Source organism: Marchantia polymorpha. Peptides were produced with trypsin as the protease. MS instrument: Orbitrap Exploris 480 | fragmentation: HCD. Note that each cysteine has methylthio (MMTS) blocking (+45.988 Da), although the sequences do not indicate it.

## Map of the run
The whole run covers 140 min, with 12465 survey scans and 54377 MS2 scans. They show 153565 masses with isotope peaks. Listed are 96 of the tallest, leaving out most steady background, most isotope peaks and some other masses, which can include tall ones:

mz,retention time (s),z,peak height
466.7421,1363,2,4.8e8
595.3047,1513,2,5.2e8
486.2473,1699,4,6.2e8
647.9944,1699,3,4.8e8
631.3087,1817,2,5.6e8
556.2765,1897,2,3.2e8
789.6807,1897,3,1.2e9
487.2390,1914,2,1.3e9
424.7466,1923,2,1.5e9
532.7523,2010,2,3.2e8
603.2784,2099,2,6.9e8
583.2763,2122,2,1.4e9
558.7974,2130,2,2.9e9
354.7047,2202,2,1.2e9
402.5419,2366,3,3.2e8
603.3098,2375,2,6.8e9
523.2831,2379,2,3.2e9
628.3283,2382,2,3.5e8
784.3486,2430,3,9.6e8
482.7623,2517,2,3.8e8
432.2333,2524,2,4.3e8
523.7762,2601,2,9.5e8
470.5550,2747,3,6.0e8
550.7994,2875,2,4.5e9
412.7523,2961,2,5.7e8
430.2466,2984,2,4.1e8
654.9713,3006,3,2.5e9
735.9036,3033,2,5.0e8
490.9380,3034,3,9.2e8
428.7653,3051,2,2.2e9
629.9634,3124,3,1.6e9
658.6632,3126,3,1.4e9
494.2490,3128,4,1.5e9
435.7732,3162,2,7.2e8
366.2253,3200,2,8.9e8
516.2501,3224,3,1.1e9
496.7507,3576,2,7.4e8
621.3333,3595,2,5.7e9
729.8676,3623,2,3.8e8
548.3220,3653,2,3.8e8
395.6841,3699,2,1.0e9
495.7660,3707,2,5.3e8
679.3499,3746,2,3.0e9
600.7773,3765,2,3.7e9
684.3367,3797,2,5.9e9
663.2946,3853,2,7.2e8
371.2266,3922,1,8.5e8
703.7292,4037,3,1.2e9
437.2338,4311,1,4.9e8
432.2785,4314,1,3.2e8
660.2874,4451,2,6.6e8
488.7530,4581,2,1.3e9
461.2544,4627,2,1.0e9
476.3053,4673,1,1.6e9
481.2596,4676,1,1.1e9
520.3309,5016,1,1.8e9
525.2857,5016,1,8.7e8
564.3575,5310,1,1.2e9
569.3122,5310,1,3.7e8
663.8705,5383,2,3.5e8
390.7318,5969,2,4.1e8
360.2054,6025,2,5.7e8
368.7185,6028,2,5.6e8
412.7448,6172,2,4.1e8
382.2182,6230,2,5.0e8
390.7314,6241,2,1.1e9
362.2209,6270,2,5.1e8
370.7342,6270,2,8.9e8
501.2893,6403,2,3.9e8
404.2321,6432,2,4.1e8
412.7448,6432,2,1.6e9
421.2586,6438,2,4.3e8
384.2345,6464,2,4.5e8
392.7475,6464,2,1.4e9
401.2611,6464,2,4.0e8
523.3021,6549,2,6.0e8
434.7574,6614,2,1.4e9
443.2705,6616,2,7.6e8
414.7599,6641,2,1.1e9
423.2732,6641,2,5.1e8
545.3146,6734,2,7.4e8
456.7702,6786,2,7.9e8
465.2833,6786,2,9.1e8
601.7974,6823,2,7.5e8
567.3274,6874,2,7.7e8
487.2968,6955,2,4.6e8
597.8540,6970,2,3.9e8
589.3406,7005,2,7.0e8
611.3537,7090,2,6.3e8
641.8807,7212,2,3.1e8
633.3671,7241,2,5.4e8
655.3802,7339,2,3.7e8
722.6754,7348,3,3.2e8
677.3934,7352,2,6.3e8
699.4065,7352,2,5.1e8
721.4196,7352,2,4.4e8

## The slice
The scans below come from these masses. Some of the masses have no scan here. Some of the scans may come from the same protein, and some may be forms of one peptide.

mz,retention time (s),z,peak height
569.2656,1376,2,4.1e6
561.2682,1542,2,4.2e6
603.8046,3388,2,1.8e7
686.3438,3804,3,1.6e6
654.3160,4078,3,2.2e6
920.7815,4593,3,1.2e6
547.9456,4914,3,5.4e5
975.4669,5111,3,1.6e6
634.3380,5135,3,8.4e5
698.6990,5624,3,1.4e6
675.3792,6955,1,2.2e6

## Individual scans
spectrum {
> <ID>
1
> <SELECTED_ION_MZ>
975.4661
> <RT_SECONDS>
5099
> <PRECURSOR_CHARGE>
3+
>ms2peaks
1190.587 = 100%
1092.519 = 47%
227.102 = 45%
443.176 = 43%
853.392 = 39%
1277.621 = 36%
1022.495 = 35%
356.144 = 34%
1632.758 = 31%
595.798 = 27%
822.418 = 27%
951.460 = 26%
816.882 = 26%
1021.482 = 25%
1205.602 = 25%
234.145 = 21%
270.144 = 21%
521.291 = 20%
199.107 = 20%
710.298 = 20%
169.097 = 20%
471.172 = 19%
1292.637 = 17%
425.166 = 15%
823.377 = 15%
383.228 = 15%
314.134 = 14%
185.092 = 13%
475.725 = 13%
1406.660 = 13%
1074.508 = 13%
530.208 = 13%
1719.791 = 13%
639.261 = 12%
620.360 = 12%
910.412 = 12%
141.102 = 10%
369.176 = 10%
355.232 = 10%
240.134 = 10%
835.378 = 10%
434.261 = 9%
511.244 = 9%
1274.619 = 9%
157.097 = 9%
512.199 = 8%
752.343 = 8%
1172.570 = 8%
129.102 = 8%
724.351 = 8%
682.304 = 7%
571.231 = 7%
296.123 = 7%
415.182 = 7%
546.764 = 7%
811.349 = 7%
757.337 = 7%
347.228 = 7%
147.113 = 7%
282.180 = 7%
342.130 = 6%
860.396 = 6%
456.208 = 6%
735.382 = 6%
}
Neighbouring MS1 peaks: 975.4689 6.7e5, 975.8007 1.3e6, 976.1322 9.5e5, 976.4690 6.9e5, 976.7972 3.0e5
Fragment matches:
m/z 129.102: y(1)-H2O
m/z 141.102: PA-CO internal
m/z 147.113: y(1)
m/z 157.097: SP-CO internal
m/z 169.097: PA internal
m/z 185.092: SP internal
m/z 199.107: b(2)
m/z 227.102: PE internal
m/z 234.145: y(2)
m/z 240.134: PAA internal
m/z 270.144: b(3)
m/z 282.180: PAL internal
m/z 296.123: SPE-H2O internal
m/z 314.134: SPE internal
m/z 342.130: PED internal
m/z 347.228: y(3)
m/z 355.232: a(4)
m/z 356.144: PEE internal
m/z 369.176: EPAA internal
m/z 383.228: b(4)
m/z 434.261: y(4)
m/z 443.176: SPEE internal
m/z 456.208: PAAES internal
m/z 471.172: PEDE internal
m/z 521.291: y(5)
m/z 571.231: PAAESD internal
m/z 595.798: y(12)++
m/z 620.360: y(6)
m/z 639.261: PEDEPA internal
m/z 724.351: b(7)
m/z 735.382: y(7)
m/z 816.882: y(16)++
m/z 822.418: y(8)
m/z 835.378: b(8)-H2O
m/z 853.392: b(8)
m/z 860.396: y(17)++
m/z 951.460: y(9)
m/z 1021.482: b(10)
m/z 1022.495: y(10)
m/z 1074.508: b(11)-H2O
m/z 1092.519: b(11)
m/z 1172.570: y(12)-H2O
m/z 1190.587: y(12)
m/z 1205.602: b(12)
m/z 1274.619: b(13)-H2O
m/z 1277.621: y(13)
m/z 1292.637: b(13)
m/z 1406.660: y(14)
m/z 1632.758: y(16)
m/z 1719.791: y(17)
Interpretation: TPALPEDEPAAISPEESPAAESDVSSISK
Estimated confidence: near certain
Source protein: Uncharacterized protein (MARPO_0081s0068, A0A2R6WKH0)

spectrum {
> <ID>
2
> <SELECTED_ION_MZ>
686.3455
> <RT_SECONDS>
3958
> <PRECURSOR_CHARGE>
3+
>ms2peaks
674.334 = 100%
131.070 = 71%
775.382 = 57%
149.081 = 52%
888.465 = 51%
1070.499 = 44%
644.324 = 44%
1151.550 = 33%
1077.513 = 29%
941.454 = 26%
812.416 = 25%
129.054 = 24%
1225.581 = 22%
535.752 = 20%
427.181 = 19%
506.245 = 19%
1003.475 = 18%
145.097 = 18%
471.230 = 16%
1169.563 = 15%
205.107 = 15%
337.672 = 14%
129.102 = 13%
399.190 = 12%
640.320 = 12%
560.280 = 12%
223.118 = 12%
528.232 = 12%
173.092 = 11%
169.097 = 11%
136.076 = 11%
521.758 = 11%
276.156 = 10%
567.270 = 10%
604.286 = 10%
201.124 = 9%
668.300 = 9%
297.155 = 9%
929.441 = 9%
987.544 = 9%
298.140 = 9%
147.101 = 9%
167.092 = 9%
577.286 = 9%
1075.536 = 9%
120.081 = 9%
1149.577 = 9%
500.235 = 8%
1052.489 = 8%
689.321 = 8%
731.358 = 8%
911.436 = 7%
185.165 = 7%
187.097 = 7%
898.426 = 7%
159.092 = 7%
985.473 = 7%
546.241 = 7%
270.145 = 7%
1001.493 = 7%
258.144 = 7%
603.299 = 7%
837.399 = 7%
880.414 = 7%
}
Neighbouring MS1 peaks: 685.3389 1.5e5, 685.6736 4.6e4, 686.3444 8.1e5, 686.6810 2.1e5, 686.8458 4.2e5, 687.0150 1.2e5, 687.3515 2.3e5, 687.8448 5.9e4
Fragment matches:
m/z 129.102: y(1)-H2O
m/z 145.097: a(2)
m/z 169.097: PA internal
m/z 173.092: b(2)
m/z 258.144: y(2)-H2O
m/z 270.145: TPA internal
m/z 276.156: y(2)
m/z 298.140: PAE internal
m/z 337.672: y(6)++
m/z 399.190: b(4)-NH3
m/z 427.181: PAEE internal
m/z 471.230: b(9)++
m/z 506.245: y(4)
m/z 528.232: PATEE internal
m/z 535.752: b(10)++
m/z 577.286: y(5)
m/z 644.324: b(6)
m/z 674.334: y(6)
m/z 775.382: y(7)
m/z 812.416: b(8)
m/z 888.465: y(8)
m/z 941.454: b(9)
m/z 987.544: y(9)
m/z 1052.489: b(10)-H2O
m/z 1070.499: b(10)
m/z 1151.550: b(11)-H2O
m/z 1169.563: b(11)
Interpretation: TADKDLPAEEVLTPATEEK
Estimated confidence: near certain
Source protein: Uncharacterized protein (MARPO_0081s0068, A0A2R6WKH0)

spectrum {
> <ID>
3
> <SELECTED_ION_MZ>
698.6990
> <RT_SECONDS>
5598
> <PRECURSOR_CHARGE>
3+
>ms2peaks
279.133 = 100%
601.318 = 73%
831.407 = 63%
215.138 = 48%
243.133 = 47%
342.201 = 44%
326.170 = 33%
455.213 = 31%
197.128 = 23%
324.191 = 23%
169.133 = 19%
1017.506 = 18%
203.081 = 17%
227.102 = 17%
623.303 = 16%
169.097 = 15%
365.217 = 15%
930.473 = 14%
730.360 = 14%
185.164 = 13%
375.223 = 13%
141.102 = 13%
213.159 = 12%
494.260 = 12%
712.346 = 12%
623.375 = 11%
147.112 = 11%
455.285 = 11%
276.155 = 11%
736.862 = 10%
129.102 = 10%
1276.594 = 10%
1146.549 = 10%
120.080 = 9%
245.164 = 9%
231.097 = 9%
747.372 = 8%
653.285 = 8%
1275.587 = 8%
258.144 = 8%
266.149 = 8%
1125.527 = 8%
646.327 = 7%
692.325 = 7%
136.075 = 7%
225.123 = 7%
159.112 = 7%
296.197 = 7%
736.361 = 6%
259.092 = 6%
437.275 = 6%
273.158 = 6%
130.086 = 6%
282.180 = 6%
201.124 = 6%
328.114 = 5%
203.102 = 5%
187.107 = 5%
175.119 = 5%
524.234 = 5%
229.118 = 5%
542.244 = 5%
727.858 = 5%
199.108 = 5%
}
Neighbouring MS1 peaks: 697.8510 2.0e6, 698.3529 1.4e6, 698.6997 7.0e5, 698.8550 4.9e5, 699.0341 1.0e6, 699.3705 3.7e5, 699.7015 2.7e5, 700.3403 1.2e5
Fragment matches:
m/z 129.102: y(1)-H2O
m/z 130.086: y(1)-NH3
m/z 141.102: PA-CO internal
m/z 147.112: y(1)
m/z 159.112: SV-CO internal
m/z 169.097: PA internal
m/z 169.133: PV-CO internal
m/z 185.164: IV-CO internal
m/z 187.107: SV internal
m/z 197.128: PV internal
m/z 199.108: EP-CO internal
m/z 201.124: VT internal
m/z 203.102: TE-CO internal
m/z 213.159: IV internal
m/z 215.138: a(2)
m/z 225.123: b(2)-H2O
m/z 227.102: EP internal
m/z 229.118: VE internal
m/z 231.097: TE internal
m/z 243.133: b(2)
m/z 258.144: y(2)-H2O
m/z 259.092: EE internal
m/z 266.149: PAP internal
m/z 276.155: y(2)
m/z 282.180: LPA internal
m/z 324.191: b(3)-H2O
m/z 326.170: PVE internal
m/z 342.201: b(3)
m/z 365.217: PAPV internal
m/z 375.223: y(3)
m/z 437.275: b(4)-H2O
m/z 455.213: PVEE internal
m/z 455.285: b(4)
m/z 494.260: PAPVE internal
m/z 542.244: PVEES internal
m/z 601.318: y(5)
m/z 623.303: PAPVEE internal
m/z 623.375: b(6)
m/z 712.346: y(6)-H2O
m/z 730.360: y(6)
m/z 736.361: y(13)++
m/z 736.862: y(13)++ M+1
m/z 831.407: y(7)
m/z 930.473: y(8)
m/z 1017.506: y(9)
m/z 1146.549: y(10)
m/z 1275.587: y(11)
m/z 1276.594: y(11) M+1
Interpretation: EIVLPAPVEESVTEPEVEK
Estimated confidence: near certain
Source protein: Uncharacterized protein (MARPO_0081s0068, A0A2R6WKH0)

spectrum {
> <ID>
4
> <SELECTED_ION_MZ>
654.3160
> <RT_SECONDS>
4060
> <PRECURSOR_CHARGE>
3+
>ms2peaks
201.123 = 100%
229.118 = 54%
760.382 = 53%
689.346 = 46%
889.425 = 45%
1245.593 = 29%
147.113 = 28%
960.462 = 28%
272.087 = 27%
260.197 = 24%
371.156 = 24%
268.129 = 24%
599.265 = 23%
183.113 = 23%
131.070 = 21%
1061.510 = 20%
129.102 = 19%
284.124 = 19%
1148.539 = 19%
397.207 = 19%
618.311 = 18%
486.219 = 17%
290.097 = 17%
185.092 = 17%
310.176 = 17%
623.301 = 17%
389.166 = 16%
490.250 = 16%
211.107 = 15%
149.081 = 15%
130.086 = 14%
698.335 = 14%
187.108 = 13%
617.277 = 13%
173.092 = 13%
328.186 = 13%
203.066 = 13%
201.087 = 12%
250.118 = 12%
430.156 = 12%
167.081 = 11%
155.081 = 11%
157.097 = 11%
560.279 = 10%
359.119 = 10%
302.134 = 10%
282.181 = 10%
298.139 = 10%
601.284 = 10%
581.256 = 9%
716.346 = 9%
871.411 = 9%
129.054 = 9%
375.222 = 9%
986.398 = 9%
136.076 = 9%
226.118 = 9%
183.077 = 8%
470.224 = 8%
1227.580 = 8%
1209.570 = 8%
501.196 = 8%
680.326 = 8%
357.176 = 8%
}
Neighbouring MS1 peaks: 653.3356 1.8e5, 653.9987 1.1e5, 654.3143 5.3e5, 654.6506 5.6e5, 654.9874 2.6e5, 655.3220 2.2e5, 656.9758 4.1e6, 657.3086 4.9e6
Fragment matches:
m/z 129.102: y(1)-H2O
m/z 130.086: y(1)-NH3
m/z 147.113: y(1)
m/z 155.081: TA-H2O internal
m/z 157.097: PS-CO internal
m/z 167.081: PS-H2O internal
m/z 173.092: TA internal
m/z 183.077: AE-H2O internal
m/z 185.092: PS internal
m/z 187.108: VS internal
m/z 201.087: AE internal
m/z 201.123: a(2)
m/z 203.066: SD internal
m/z 211.107: b(2)-H2O
m/z 229.118: b(2)
m/z 260.197: y(2)
m/z 272.087: SDS-H2O internal
m/z 284.124: VSD-H2O internal
m/z 290.097: SDS internal
m/z 302.134: VSD internal
m/z 310.176: b(3)-H2O
m/z 328.186: b(3)
m/z 357.176: PSTA internal
m/z 359.119: QDD internal
m/z 375.222: y(3)
m/z 389.166: VSDS internal
m/z 397.207: b(4)-H2O
m/z 430.156: AQDD internal
m/z 486.219: PSTAE internal
m/z 490.250: y(4)
m/z 599.265: b(6)-H2O
m/z 601.284: y(5)-NH3
m/z 617.277: b(6)
m/z 618.311: y(5)
m/z 623.301: y(12)++
m/z 689.346: y(6)
m/z 698.335: b(7)-H2O
m/z 716.346: b(7)
m/z 760.382: y(7)
m/z 871.411: y(8)-H2O
m/z 889.425: y(8)
m/z 960.462: y(9)
m/z 1061.510: y(10)
m/z 1148.539: y(11)
m/z 1227.580: y(12)-H2O
m/z 1245.593: y(12)
Interpretation: EVVSDSVPSTAEAAQDDIK
Estimated confidence: near certain
Source protein: Uncharacterized protein (MARPO_0081s0068, A0A2R6WKH0)

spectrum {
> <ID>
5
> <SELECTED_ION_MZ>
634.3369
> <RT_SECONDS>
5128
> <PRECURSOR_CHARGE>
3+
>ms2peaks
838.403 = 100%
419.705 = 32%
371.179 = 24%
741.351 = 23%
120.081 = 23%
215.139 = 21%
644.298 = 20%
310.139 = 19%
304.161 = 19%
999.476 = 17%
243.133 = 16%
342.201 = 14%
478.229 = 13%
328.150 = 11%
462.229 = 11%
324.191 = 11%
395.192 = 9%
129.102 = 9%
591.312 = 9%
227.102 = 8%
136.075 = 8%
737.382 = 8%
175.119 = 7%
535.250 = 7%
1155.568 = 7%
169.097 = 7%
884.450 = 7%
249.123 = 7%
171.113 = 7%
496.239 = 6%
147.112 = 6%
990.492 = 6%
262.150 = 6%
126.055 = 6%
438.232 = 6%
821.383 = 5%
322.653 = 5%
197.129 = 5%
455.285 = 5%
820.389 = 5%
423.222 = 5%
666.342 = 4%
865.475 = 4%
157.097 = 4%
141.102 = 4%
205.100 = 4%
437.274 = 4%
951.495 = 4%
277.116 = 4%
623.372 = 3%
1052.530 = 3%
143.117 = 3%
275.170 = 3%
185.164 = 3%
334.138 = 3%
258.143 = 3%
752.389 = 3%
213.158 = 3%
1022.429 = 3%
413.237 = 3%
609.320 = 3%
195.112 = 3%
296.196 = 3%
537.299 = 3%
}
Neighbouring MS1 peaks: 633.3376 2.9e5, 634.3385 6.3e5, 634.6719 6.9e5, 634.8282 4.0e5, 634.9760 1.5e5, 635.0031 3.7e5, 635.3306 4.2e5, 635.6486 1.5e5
Fragment matches:
m/z 141.102: PA-CO internal
m/z 169.097: PA internal
m/z 175.119: y(1)
m/z 185.164: IV-CO internal
m/z 195.112: PP internal
m/z 213.158: IV internal
m/z 215.139: a(2)
m/z 227.102: PE internal
m/z 243.133: b(2)
m/z 304.161: y(2)
m/z 310.139: PET-H2O internal
m/z 322.653: y(5)++
m/z 324.191: b(3)-H2O
m/z 328.150: PET internal
m/z 342.201: b(3)
m/z 371.179: y(6)++
m/z 395.192: PAPE internal
m/z 419.705: y(7)++
m/z 437.274: b(4)-H2O
m/z 455.285: b(4)
m/z 496.239: PAPET internal
m/z 535.250: PPPQD internal
m/z 609.320: PAPETI internal
m/z 623.372: b(6)
m/z 644.298: y(5)
m/z 741.351: y(6)
m/z 820.389: y(7)-H2O
m/z 821.383: y(7)-NH3
m/z 838.403: y(7)
m/z 951.495: y(8)
m/z 1052.530: y(9)
Interpretation: EIVLPAPETIPPPQDER
Estimated confidence: near certain
Source protein: Uncharacterized protein (MARPO_0081s0068, A0A2R6WKH0)
Another precursor seems to contribute: LGVDFAEVYQK [z=2] - y(1) 147.112, b(2) 171.113, y(2) 275.170, y(3) 438.232, y(4) 537.299, y(5) 666.342, y(6) 737.382, y(7) 884.450, y(8) 999.476, y(10) 1155.568

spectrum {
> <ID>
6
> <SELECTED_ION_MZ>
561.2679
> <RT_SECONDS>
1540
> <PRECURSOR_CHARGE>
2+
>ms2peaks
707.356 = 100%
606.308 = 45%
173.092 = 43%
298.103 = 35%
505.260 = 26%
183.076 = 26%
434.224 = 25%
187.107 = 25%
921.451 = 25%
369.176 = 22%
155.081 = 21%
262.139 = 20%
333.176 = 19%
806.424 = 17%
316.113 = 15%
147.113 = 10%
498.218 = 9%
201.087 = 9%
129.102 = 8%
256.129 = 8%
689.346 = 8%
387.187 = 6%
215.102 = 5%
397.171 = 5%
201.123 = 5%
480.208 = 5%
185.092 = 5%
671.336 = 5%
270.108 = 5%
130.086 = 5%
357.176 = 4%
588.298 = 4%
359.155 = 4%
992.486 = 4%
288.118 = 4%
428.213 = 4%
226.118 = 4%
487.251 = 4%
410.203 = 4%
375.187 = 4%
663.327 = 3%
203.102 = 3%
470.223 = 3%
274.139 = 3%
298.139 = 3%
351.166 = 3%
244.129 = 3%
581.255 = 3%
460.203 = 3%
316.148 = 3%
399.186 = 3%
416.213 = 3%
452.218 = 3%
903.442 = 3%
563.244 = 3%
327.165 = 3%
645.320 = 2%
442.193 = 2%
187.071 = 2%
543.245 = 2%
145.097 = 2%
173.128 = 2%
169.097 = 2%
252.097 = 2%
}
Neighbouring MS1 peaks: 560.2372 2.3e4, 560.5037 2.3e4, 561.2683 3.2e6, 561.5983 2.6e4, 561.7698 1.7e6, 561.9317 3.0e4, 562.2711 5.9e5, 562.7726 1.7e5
Fragment matches:
m/z 129.102: y(1)-H2O
m/z 130.086: y(1)-NH3
m/z 147.113: y(1)
m/z 173.092: a(2)
m/z 173.128: VT-CO internal
m/z 183.076: b(2)-H2O
m/z 185.092: TT-H2O internal
m/z 187.071: AD internal
m/z 187.107: DV-CO internal
m/z 201.087: b(2)
m/z 201.123: VT internal
m/z 203.102: TT internal
m/z 215.102: DV internal
m/z 244.129: y(2)-H2O
m/z 256.129: TTA-H2O internal
m/z 262.139: y(2)
m/z 274.139: TTA internal
m/z 288.118: a(3)
m/z 298.103: b(3)-H2O
m/z 316.113: b(3)
m/z 316.148: y(3)-NH3
m/z 333.176: y(3)
m/z 359.155: ATAD internal
m/z 375.187: TTAT internal
m/z 387.187: ADVT internal
m/z 397.171: b(4)-H2O
m/z 416.213: y(4)-H2O
m/z 434.224: y(4)
m/z 487.251: y(5)-H2O
m/z 498.218: b(5)-H2O
m/z 505.260: y(5)
m/z 588.298: y(6)-H2O
m/z 606.308: y(6)
m/z 689.346: y(7)-H2O
m/z 707.356: y(7)
m/z 806.424: y(8)
m/z 903.442: y(9)-H2O
m/z 921.451: y(9)
m/z 992.486: y(10)
Interpretation: EADVTTATADK
Estimated confidence: near certain
Source protein: Uncharacterized protein (MARPO_0081s0068, A0A2R6WKH0)

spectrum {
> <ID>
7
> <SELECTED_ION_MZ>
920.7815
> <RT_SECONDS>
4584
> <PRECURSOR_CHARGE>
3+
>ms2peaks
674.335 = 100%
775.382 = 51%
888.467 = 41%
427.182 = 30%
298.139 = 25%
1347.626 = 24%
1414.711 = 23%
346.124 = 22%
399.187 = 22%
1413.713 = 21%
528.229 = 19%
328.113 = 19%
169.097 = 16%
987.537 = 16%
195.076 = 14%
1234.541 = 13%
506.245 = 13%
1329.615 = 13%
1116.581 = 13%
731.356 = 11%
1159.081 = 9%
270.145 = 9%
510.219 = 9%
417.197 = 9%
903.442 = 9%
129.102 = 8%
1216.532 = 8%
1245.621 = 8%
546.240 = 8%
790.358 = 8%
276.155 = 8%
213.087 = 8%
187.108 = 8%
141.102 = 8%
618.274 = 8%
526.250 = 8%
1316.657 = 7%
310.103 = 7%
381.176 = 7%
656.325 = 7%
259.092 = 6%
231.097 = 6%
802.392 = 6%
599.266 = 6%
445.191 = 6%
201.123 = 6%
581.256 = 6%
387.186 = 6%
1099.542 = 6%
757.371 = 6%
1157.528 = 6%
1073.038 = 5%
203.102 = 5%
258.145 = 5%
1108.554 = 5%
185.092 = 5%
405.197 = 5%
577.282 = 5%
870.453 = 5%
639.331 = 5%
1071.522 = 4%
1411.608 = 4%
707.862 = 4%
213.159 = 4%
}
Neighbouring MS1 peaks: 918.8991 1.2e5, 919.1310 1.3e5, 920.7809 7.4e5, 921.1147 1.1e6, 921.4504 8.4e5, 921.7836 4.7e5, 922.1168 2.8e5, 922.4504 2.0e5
Compared with scan 2, the neutral mass is about 703.31 Da heavier. Recurring here: that scan's y(2), y(4), y(5), y(6), y(7), y(8) and y(9). Moved by the same mass: scan 2's b(6) to 1347.626 (b(13) here).
Fragment matches:
m/z 129.102: y(1)-H2O
m/z 141.102: PA-CO internal
m/z 169.097: PA internal
m/z 201.123: VT internal
m/z 203.102: y(3)++
m/z 213.087: b(2)-H2O
m/z 213.159: VL internal
m/z 231.097: b(2)
m/z 258.145: y(2)-H2O
m/z 259.092: EE internal
m/z 270.145: TPA internal
m/z 276.155: y(2)
m/z 298.139: PAE internal
m/z 328.113: b(3)-H2O
m/z 346.124: b(3)
m/z 387.186: y(3)-H2O
m/z 399.187: PATE internal
m/z 405.197: y(3)
m/z 417.197: a(4)
m/z 427.182: b(4)-H2O
m/z 445.191: b(4)
m/z 506.245: y(4)
m/z 526.250: PAEEV internal
m/z 528.229: b(5)-H2O
m/z 546.240: b(5)
m/z 577.282: y(5)
m/z 599.266: b(6)-H2O
m/z 639.331: PAEEVL internal
m/z 656.325: y(6)-H2O
m/z 674.335: y(6)
m/z 757.371: y(7)-H2O
m/z 775.382: y(7)
m/z 870.453: y(8)-H2O
m/z 888.467: y(8)
m/z 987.537: y(9)
m/z 1099.542: y(10)-NH3
m/z 1116.581: y(10)
m/z 1216.532: b(12)-H2O
m/z 1234.541: b(12)
m/z 1245.621: y(11)
m/z 1316.657: y(12)
m/z 1329.615: b(13)-H2O
m/z 1347.626: b(13)
m/z 1413.713: y(13)
m/z 1414.711: y(13) M+1
Interpretation: ETDVTASTADKDLPAEEVLTPATEEK
Estimated confidence: near certain
Source protein: Uncharacterized protein (MARPO_0081s0068, A0A2R6WKH0)

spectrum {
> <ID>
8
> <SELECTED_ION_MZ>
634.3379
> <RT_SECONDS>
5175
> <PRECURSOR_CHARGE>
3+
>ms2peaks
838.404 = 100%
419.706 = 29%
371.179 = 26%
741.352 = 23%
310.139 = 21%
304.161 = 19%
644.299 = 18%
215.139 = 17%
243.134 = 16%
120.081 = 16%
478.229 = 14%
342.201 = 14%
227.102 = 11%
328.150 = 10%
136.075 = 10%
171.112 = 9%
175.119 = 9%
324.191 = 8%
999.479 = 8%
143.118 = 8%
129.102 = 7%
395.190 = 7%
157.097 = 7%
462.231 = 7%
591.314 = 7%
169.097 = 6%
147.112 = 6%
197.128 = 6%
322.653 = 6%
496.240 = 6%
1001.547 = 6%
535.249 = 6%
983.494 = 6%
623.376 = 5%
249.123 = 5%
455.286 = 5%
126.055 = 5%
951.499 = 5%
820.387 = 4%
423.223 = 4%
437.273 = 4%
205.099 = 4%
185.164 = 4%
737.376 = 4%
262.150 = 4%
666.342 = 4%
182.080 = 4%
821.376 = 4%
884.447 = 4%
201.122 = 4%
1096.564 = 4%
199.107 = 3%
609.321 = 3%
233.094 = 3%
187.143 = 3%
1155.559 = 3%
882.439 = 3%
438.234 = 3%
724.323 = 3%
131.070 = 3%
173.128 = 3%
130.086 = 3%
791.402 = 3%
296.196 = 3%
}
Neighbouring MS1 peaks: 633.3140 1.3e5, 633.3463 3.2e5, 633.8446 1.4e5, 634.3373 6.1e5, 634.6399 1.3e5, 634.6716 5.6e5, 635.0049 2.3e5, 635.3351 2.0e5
Same precursor as scan 5. The peaks in common include that scan's y(1), y(2), y(5), y(5)++, y(6), y(6)++, y(7) and y(7)++.
Fragment matches:
m/z 169.097: PA internal
m/z 175.119: y(1)
m/z 199.107: PE-CO internal
m/z 215.139: a(2)
m/z 227.102: PE internal
m/z 243.134: b(2)
m/z 304.161: y(2)
m/z 310.139: PET-H2O internal
m/z 322.653: y(5)++
m/z 324.191: b(3)-H2O
m/z 328.150: PET internal
m/z 342.201: b(3)
m/z 371.179: y(6)++
m/z 395.190: PAPE internal
m/z 419.706: y(7)++
m/z 437.273: b(4)-H2O
m/z 455.286: b(4)
m/z 496.240: PAPET internal
m/z 535.249: PPPQD internal
m/z 609.321: PAPETI internal
m/z 623.376: b(6)
m/z 644.299: y(5)
m/z 724.323: y(6)-NH3
m/z 741.352: y(6)
m/z 820.387: y(7)-H2O
m/z 821.376: y(7)-NH3
m/z 838.404: y(7)
Interpretation: EIVLPAPETIPPPQDER
Estimated confidence: near certain
Source protein: Uncharacterized protein (MARPO_0081s0068, A0A2R6WKH0)

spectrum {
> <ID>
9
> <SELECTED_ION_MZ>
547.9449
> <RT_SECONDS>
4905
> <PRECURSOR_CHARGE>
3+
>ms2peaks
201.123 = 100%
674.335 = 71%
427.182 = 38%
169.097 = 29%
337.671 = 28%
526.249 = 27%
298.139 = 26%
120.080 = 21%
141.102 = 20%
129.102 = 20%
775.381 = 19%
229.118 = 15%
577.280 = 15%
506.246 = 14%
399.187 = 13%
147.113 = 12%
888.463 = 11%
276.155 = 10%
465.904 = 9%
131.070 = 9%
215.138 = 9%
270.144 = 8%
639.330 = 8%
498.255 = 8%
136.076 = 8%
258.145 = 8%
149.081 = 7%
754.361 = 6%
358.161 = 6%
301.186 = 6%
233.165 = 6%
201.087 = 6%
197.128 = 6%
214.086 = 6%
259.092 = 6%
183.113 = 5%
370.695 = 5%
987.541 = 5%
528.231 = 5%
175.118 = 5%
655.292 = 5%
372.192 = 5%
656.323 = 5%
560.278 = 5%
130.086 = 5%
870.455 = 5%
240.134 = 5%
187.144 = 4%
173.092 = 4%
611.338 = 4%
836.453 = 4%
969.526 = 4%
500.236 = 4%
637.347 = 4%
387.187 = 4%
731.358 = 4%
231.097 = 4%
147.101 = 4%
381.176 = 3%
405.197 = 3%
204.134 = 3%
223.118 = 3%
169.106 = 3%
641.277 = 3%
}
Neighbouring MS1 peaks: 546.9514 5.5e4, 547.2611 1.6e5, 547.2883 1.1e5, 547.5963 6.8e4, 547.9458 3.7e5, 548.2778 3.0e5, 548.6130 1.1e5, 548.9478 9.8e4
Compared with scan 2, the neutral mass is about 415.20 Da lighter. Recurring here: scan 2's y(2), y(4), y(5), y(6), y(6)++, y(7), y(8) and y(9). Shifted by that mass: scan 2's b(6) to 229.118 (b(2) here), b(9) to 526.249 (b(5) here), b(10) to 655.292 (b(6) here), b(11) to 754.361 (b(7) here).
Fragment matches:
m/z 129.102: y(1)-H2O
m/z 130.086: y(1)-NH3
m/z 141.102: PA-CO internal
m/z 147.113: y(1)
m/z 169.097: PA internal
m/z 173.092: AT internal
m/z 187.144: LT-CO internal
m/z 197.128: LT-H2O internal
m/z 201.087: AE internal
m/z 201.123: a(2)
m/z 215.138: LT internal
m/z 229.118: b(2)
m/z 231.097: TE internal
m/z 258.145: y(2)-H2O
m/z 259.092: EE internal
m/z 270.144: TPA internal
m/z 276.155: y(2)
m/z 298.139: PAE internal
m/z 337.671: y(6)++
m/z 358.161: EEV internal
m/z 387.187: y(3)-H2O
m/z 399.187: PATE internal
m/z 405.197: y(3)
m/z 427.182: PAEE internal
m/z 498.255: a(5)
m/z 506.246: y(4)
m/z 526.249: b(5)
m/z 528.231: PATEE internal
m/z 577.280: y(5)
m/z 639.330: PAEEVL internal
m/z 655.292: b(6)
m/z 656.323: y(6)-H2O
m/z 674.335: y(6)
m/z 754.361: b(7)
m/z 775.381: y(7)
m/z 870.455: y(8)-H2O
m/z 888.463: y(8)
m/z 969.526: y(9)-H2O
m/z 987.541: y(9)
Interpretation: DLPAEEVLTPATEEK
Estimated confidence: near certain
Source protein: Uncharacterized protein (MARPO_0081s0068, A0A2R6WKH0)

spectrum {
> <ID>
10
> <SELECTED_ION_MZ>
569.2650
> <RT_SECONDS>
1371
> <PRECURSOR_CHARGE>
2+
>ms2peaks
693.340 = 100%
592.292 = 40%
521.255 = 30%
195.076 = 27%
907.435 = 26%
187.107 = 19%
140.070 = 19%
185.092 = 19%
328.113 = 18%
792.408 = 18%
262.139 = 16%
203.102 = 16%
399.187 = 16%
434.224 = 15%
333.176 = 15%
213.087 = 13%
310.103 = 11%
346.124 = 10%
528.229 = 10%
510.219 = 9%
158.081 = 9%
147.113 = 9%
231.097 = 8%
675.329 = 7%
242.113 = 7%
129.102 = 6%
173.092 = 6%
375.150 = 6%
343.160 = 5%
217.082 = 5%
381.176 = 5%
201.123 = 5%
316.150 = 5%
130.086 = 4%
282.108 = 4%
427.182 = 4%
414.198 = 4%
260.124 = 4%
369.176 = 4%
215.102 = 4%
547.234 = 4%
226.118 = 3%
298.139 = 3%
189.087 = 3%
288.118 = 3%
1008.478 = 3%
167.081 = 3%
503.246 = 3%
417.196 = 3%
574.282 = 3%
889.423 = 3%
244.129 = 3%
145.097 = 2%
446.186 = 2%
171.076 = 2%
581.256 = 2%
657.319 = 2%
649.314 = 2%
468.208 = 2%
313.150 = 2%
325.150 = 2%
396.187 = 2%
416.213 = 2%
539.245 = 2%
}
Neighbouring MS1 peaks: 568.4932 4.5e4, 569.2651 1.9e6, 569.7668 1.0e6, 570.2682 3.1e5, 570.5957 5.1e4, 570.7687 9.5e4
Fragment matches:
m/z 129.102: y(1)-H2O
m/z 130.086: y(1)-NH3
m/z 145.097: TA-CO internal
m/z 147.113: y(1)
m/z 171.076: ST-H2O internal
m/z 173.092: TA internal
m/z 187.107: DV-CO internal
m/z 189.087: ST internal
m/z 201.123: VT internal
m/z 203.102: a(2)
m/z 213.087: b(2)-H2O
m/z 215.102: DV internal
m/z 217.082: TD internal
m/z 231.097: b(2)
m/z 242.113: TAS-H2O internal
m/z 244.129: y(2)-H2O
m/z 260.124: TAS internal
m/z 262.139: y(2)
m/z 288.118: TAD internal
m/z 316.150: y(3)-NH3
m/z 328.113: b(3)-H2O
m/z 333.176: y(3)
m/z 346.124: b(3)
m/z 375.150: STAD internal
m/z 416.213: y(4)-H2O
m/z 417.196: y(4)-NH3
m/z 427.182: b(4)-H2O
m/z 434.224: y(4)
m/z 503.246: y(5)-H2O
m/z 521.255: y(5)
m/z 528.229: b(5)-H2O
m/z 574.282: y(6)-H2O
m/z 592.292: y(6)
m/z 675.329: y(7)-H2O
m/z 693.340: y(7)
m/z 792.408: y(8)
m/z 889.423: y(9)-H2O
m/z 907.435: y(9)
m/z 1008.478: y(10)
Interpretation: ETDVTASTADK
Estimated confidence: near certain
Source protein: Uncharacterized protein (MARPO_0081s0068, A0A2R6WKH0)

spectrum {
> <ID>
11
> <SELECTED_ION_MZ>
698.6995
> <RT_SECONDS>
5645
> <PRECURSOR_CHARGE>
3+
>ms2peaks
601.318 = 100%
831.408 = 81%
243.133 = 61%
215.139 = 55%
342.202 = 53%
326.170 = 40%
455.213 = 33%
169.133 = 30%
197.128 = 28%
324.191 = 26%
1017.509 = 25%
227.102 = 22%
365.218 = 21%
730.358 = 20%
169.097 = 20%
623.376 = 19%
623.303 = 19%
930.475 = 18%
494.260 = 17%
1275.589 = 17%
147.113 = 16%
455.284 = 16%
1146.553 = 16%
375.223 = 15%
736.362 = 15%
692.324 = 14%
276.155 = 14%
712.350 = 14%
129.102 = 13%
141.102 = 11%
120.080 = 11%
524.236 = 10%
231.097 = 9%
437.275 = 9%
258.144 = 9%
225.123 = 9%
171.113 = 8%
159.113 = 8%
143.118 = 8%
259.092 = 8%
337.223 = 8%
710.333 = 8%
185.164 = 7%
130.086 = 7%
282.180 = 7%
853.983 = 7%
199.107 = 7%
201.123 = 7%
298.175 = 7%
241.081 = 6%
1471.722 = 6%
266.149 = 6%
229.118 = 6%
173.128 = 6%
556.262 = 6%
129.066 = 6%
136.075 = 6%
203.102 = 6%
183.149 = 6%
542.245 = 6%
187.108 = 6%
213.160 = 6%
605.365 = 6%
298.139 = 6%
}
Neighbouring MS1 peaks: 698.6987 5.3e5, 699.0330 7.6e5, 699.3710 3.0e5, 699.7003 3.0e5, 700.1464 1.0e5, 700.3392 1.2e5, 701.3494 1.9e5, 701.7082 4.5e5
The same precursor as scan 3. Shared peaks include scan 3's y(5), y(6), y(7), y(8), y(9), y(10), y(11) and y(13)++.
Fragment matches:
m/z 129.102: y(1)-H2O
m/z 130.086: y(1)-NH3
m/z 141.102: PA-CO internal
m/z 147.113: y(1)
m/z 159.113: SV-CO internal
m/z 169.097: PA internal
m/z 169.133: PV-CO internal
m/z 173.128: VT-CO internal
m/z 185.164: IV-CO internal
m/z 187.108: SV internal
m/z 197.128: PV internal
m/z 199.107: EP-CO internal
m/z 201.123: VT internal
m/z 203.102: TE-CO internal
m/z 213.160: IV internal
m/z 215.139: a(2)
m/z 225.123: b(2)-H2O
m/z 227.102: EP internal
m/z 229.118: VE internal
m/z 231.097: TE internal
m/z 241.081: EE-H2O internal
m/z 243.133: b(2)
m/z 258.144: y(2)-H2O
m/z 259.092: EE internal
m/z 266.149: PAP internal
m/z 276.155: y(2)
m/z 282.180: LPA internal
m/z 324.191: b(3)-H2O
m/z 326.170: PVE internal
m/z 342.202: b(3)
m/z 365.218: PAPV internal
m/z 375.223: y(3)
m/z 437.275: b(4)-H2O
m/z 455.213: PVEE internal
m/z 455.284: b(4)
m/z 494.260: PAPVE internal
m/z 542.245: PVEES internal
m/z 601.318: y(5)
m/z 605.365: b(6)-H2O
m/z 623.303: PAPVEE internal
m/z 623.376: b(6)
m/z 712.350: y(6)-H2O
m/z 730.358: y(6)
m/z 736.362: y(13)++
m/z 831.408: y(7)
m/z 930.475: y(8)
m/z 1017.509: y(9)
m/z 1146.553: y(10)
m/z 1275.589: y(11)
m/z 1471.722: y(13)
Interpretation: EIVLPAPVEESVTEPEVEK
Estimated confidence: near certain
Source protein: Uncharacterized protein (MARPO_0081s0068, A0A2R6WKH0)

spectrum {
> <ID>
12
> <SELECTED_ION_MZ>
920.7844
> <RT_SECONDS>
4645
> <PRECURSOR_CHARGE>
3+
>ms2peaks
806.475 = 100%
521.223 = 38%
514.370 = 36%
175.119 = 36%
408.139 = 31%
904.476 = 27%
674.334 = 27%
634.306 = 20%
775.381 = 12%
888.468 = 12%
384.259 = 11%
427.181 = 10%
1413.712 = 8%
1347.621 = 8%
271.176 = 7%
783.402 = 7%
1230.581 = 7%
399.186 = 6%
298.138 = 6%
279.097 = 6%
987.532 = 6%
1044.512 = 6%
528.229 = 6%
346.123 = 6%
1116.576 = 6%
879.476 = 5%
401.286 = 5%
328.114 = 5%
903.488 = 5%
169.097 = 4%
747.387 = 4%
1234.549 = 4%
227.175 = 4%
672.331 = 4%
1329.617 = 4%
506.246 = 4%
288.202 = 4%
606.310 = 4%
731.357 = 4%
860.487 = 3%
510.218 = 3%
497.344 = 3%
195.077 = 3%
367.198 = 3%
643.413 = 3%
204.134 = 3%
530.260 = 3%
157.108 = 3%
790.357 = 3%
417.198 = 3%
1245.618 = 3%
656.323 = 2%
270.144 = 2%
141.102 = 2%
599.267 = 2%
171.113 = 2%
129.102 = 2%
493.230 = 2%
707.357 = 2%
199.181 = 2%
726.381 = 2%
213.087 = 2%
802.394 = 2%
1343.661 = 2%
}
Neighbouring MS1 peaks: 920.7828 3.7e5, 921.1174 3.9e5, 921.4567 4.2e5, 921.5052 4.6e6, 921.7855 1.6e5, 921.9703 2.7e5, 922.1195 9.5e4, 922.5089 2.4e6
Same precursor as scan 7. Shared peaks include that scan's y(4), y(6), y(7), y(8), y(9), y(10), y(11) and y(13).
Fragment matches:
m/z 129.102: y(1)-H2O
m/z 213.087: b(2)-H2O
m/z 270.144: TPA internal
m/z 298.138: PAE internal
m/z 328.114: b(3)-H2O
m/z 346.123: b(3)
m/z 399.186: PATE internal
m/z 417.198: TDVT internal
m/z 427.181: b(4)-H2O
m/z 506.246: y(4)
m/z 528.229: b(5)-H2O
m/z 599.267: b(6)-H2O
m/z 656.323: y(6)-H2O
m/z 674.334: y(6)
m/z 707.357: y(13)++
m/z 775.381: y(7)
m/z 888.468: y(8)
m/z 987.532: y(9)
m/z 1116.576: y(10)
m/z 1234.549: b(12)
m/z 1245.618: y(11)
m/z 1329.617: b(13)-H2O
m/z 1347.621: b(13)
m/z 1413.712: y(13)
Interpretation: ETDVTASTADKDLPAEEVLTPATEEK
Estimated confidence: very likely
Source protein: Uncharacterized protein (MARPO_0081s0068, A0A2R6WKH0)

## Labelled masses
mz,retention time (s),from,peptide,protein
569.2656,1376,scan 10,ETDVTASTADK,Uncharacterized protein (A0A2R6WKH0)
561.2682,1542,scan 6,EADVTTATADK,Uncharacterized protein (A0A2R6WKH0)
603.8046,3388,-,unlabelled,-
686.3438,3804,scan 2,TADKDLPAEEVLTPATEEK,Uncharacterized protein (A0A2R6WKH0)
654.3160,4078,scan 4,EVVSDSVPSTAEAAQDDIK,Uncharacterized protein (A0A2R6WKH0)
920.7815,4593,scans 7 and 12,ETDVTASTADKDLPAEEVLTPATEEK,Uncharacterized protein (A0A2R6WKH0)
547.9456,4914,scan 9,DLPAEEVLTPATEEK,Uncharacterized protein (A0A2R6WKH0)
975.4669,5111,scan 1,TPALPEDEPAAISPEESPAAESDVSSISK,Uncharacterized protein (A0A2R6WKH0)
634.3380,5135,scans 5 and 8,EIVLPAPETIPPPQDER,Uncharacterized protein (A0A2R6WKH0)
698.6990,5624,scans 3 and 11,EIVLPAPVEESVTEPEVEK,Uncharacterized protein (A0A2R6WKH0)
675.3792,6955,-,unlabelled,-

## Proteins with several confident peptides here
- Scans 1, 2, 3, 4, 5, 6, 7, 8, 9, 10, 11 and 12: 9 peptides of Uncharacterized protein (MARPO_0081s0068, A0A2R6WKH0). These scans cover residues 6568-6578, 6595-6623, 6709-6727, 6779-6804, 6889-6907 and 7568-7584 of its 9934 residues.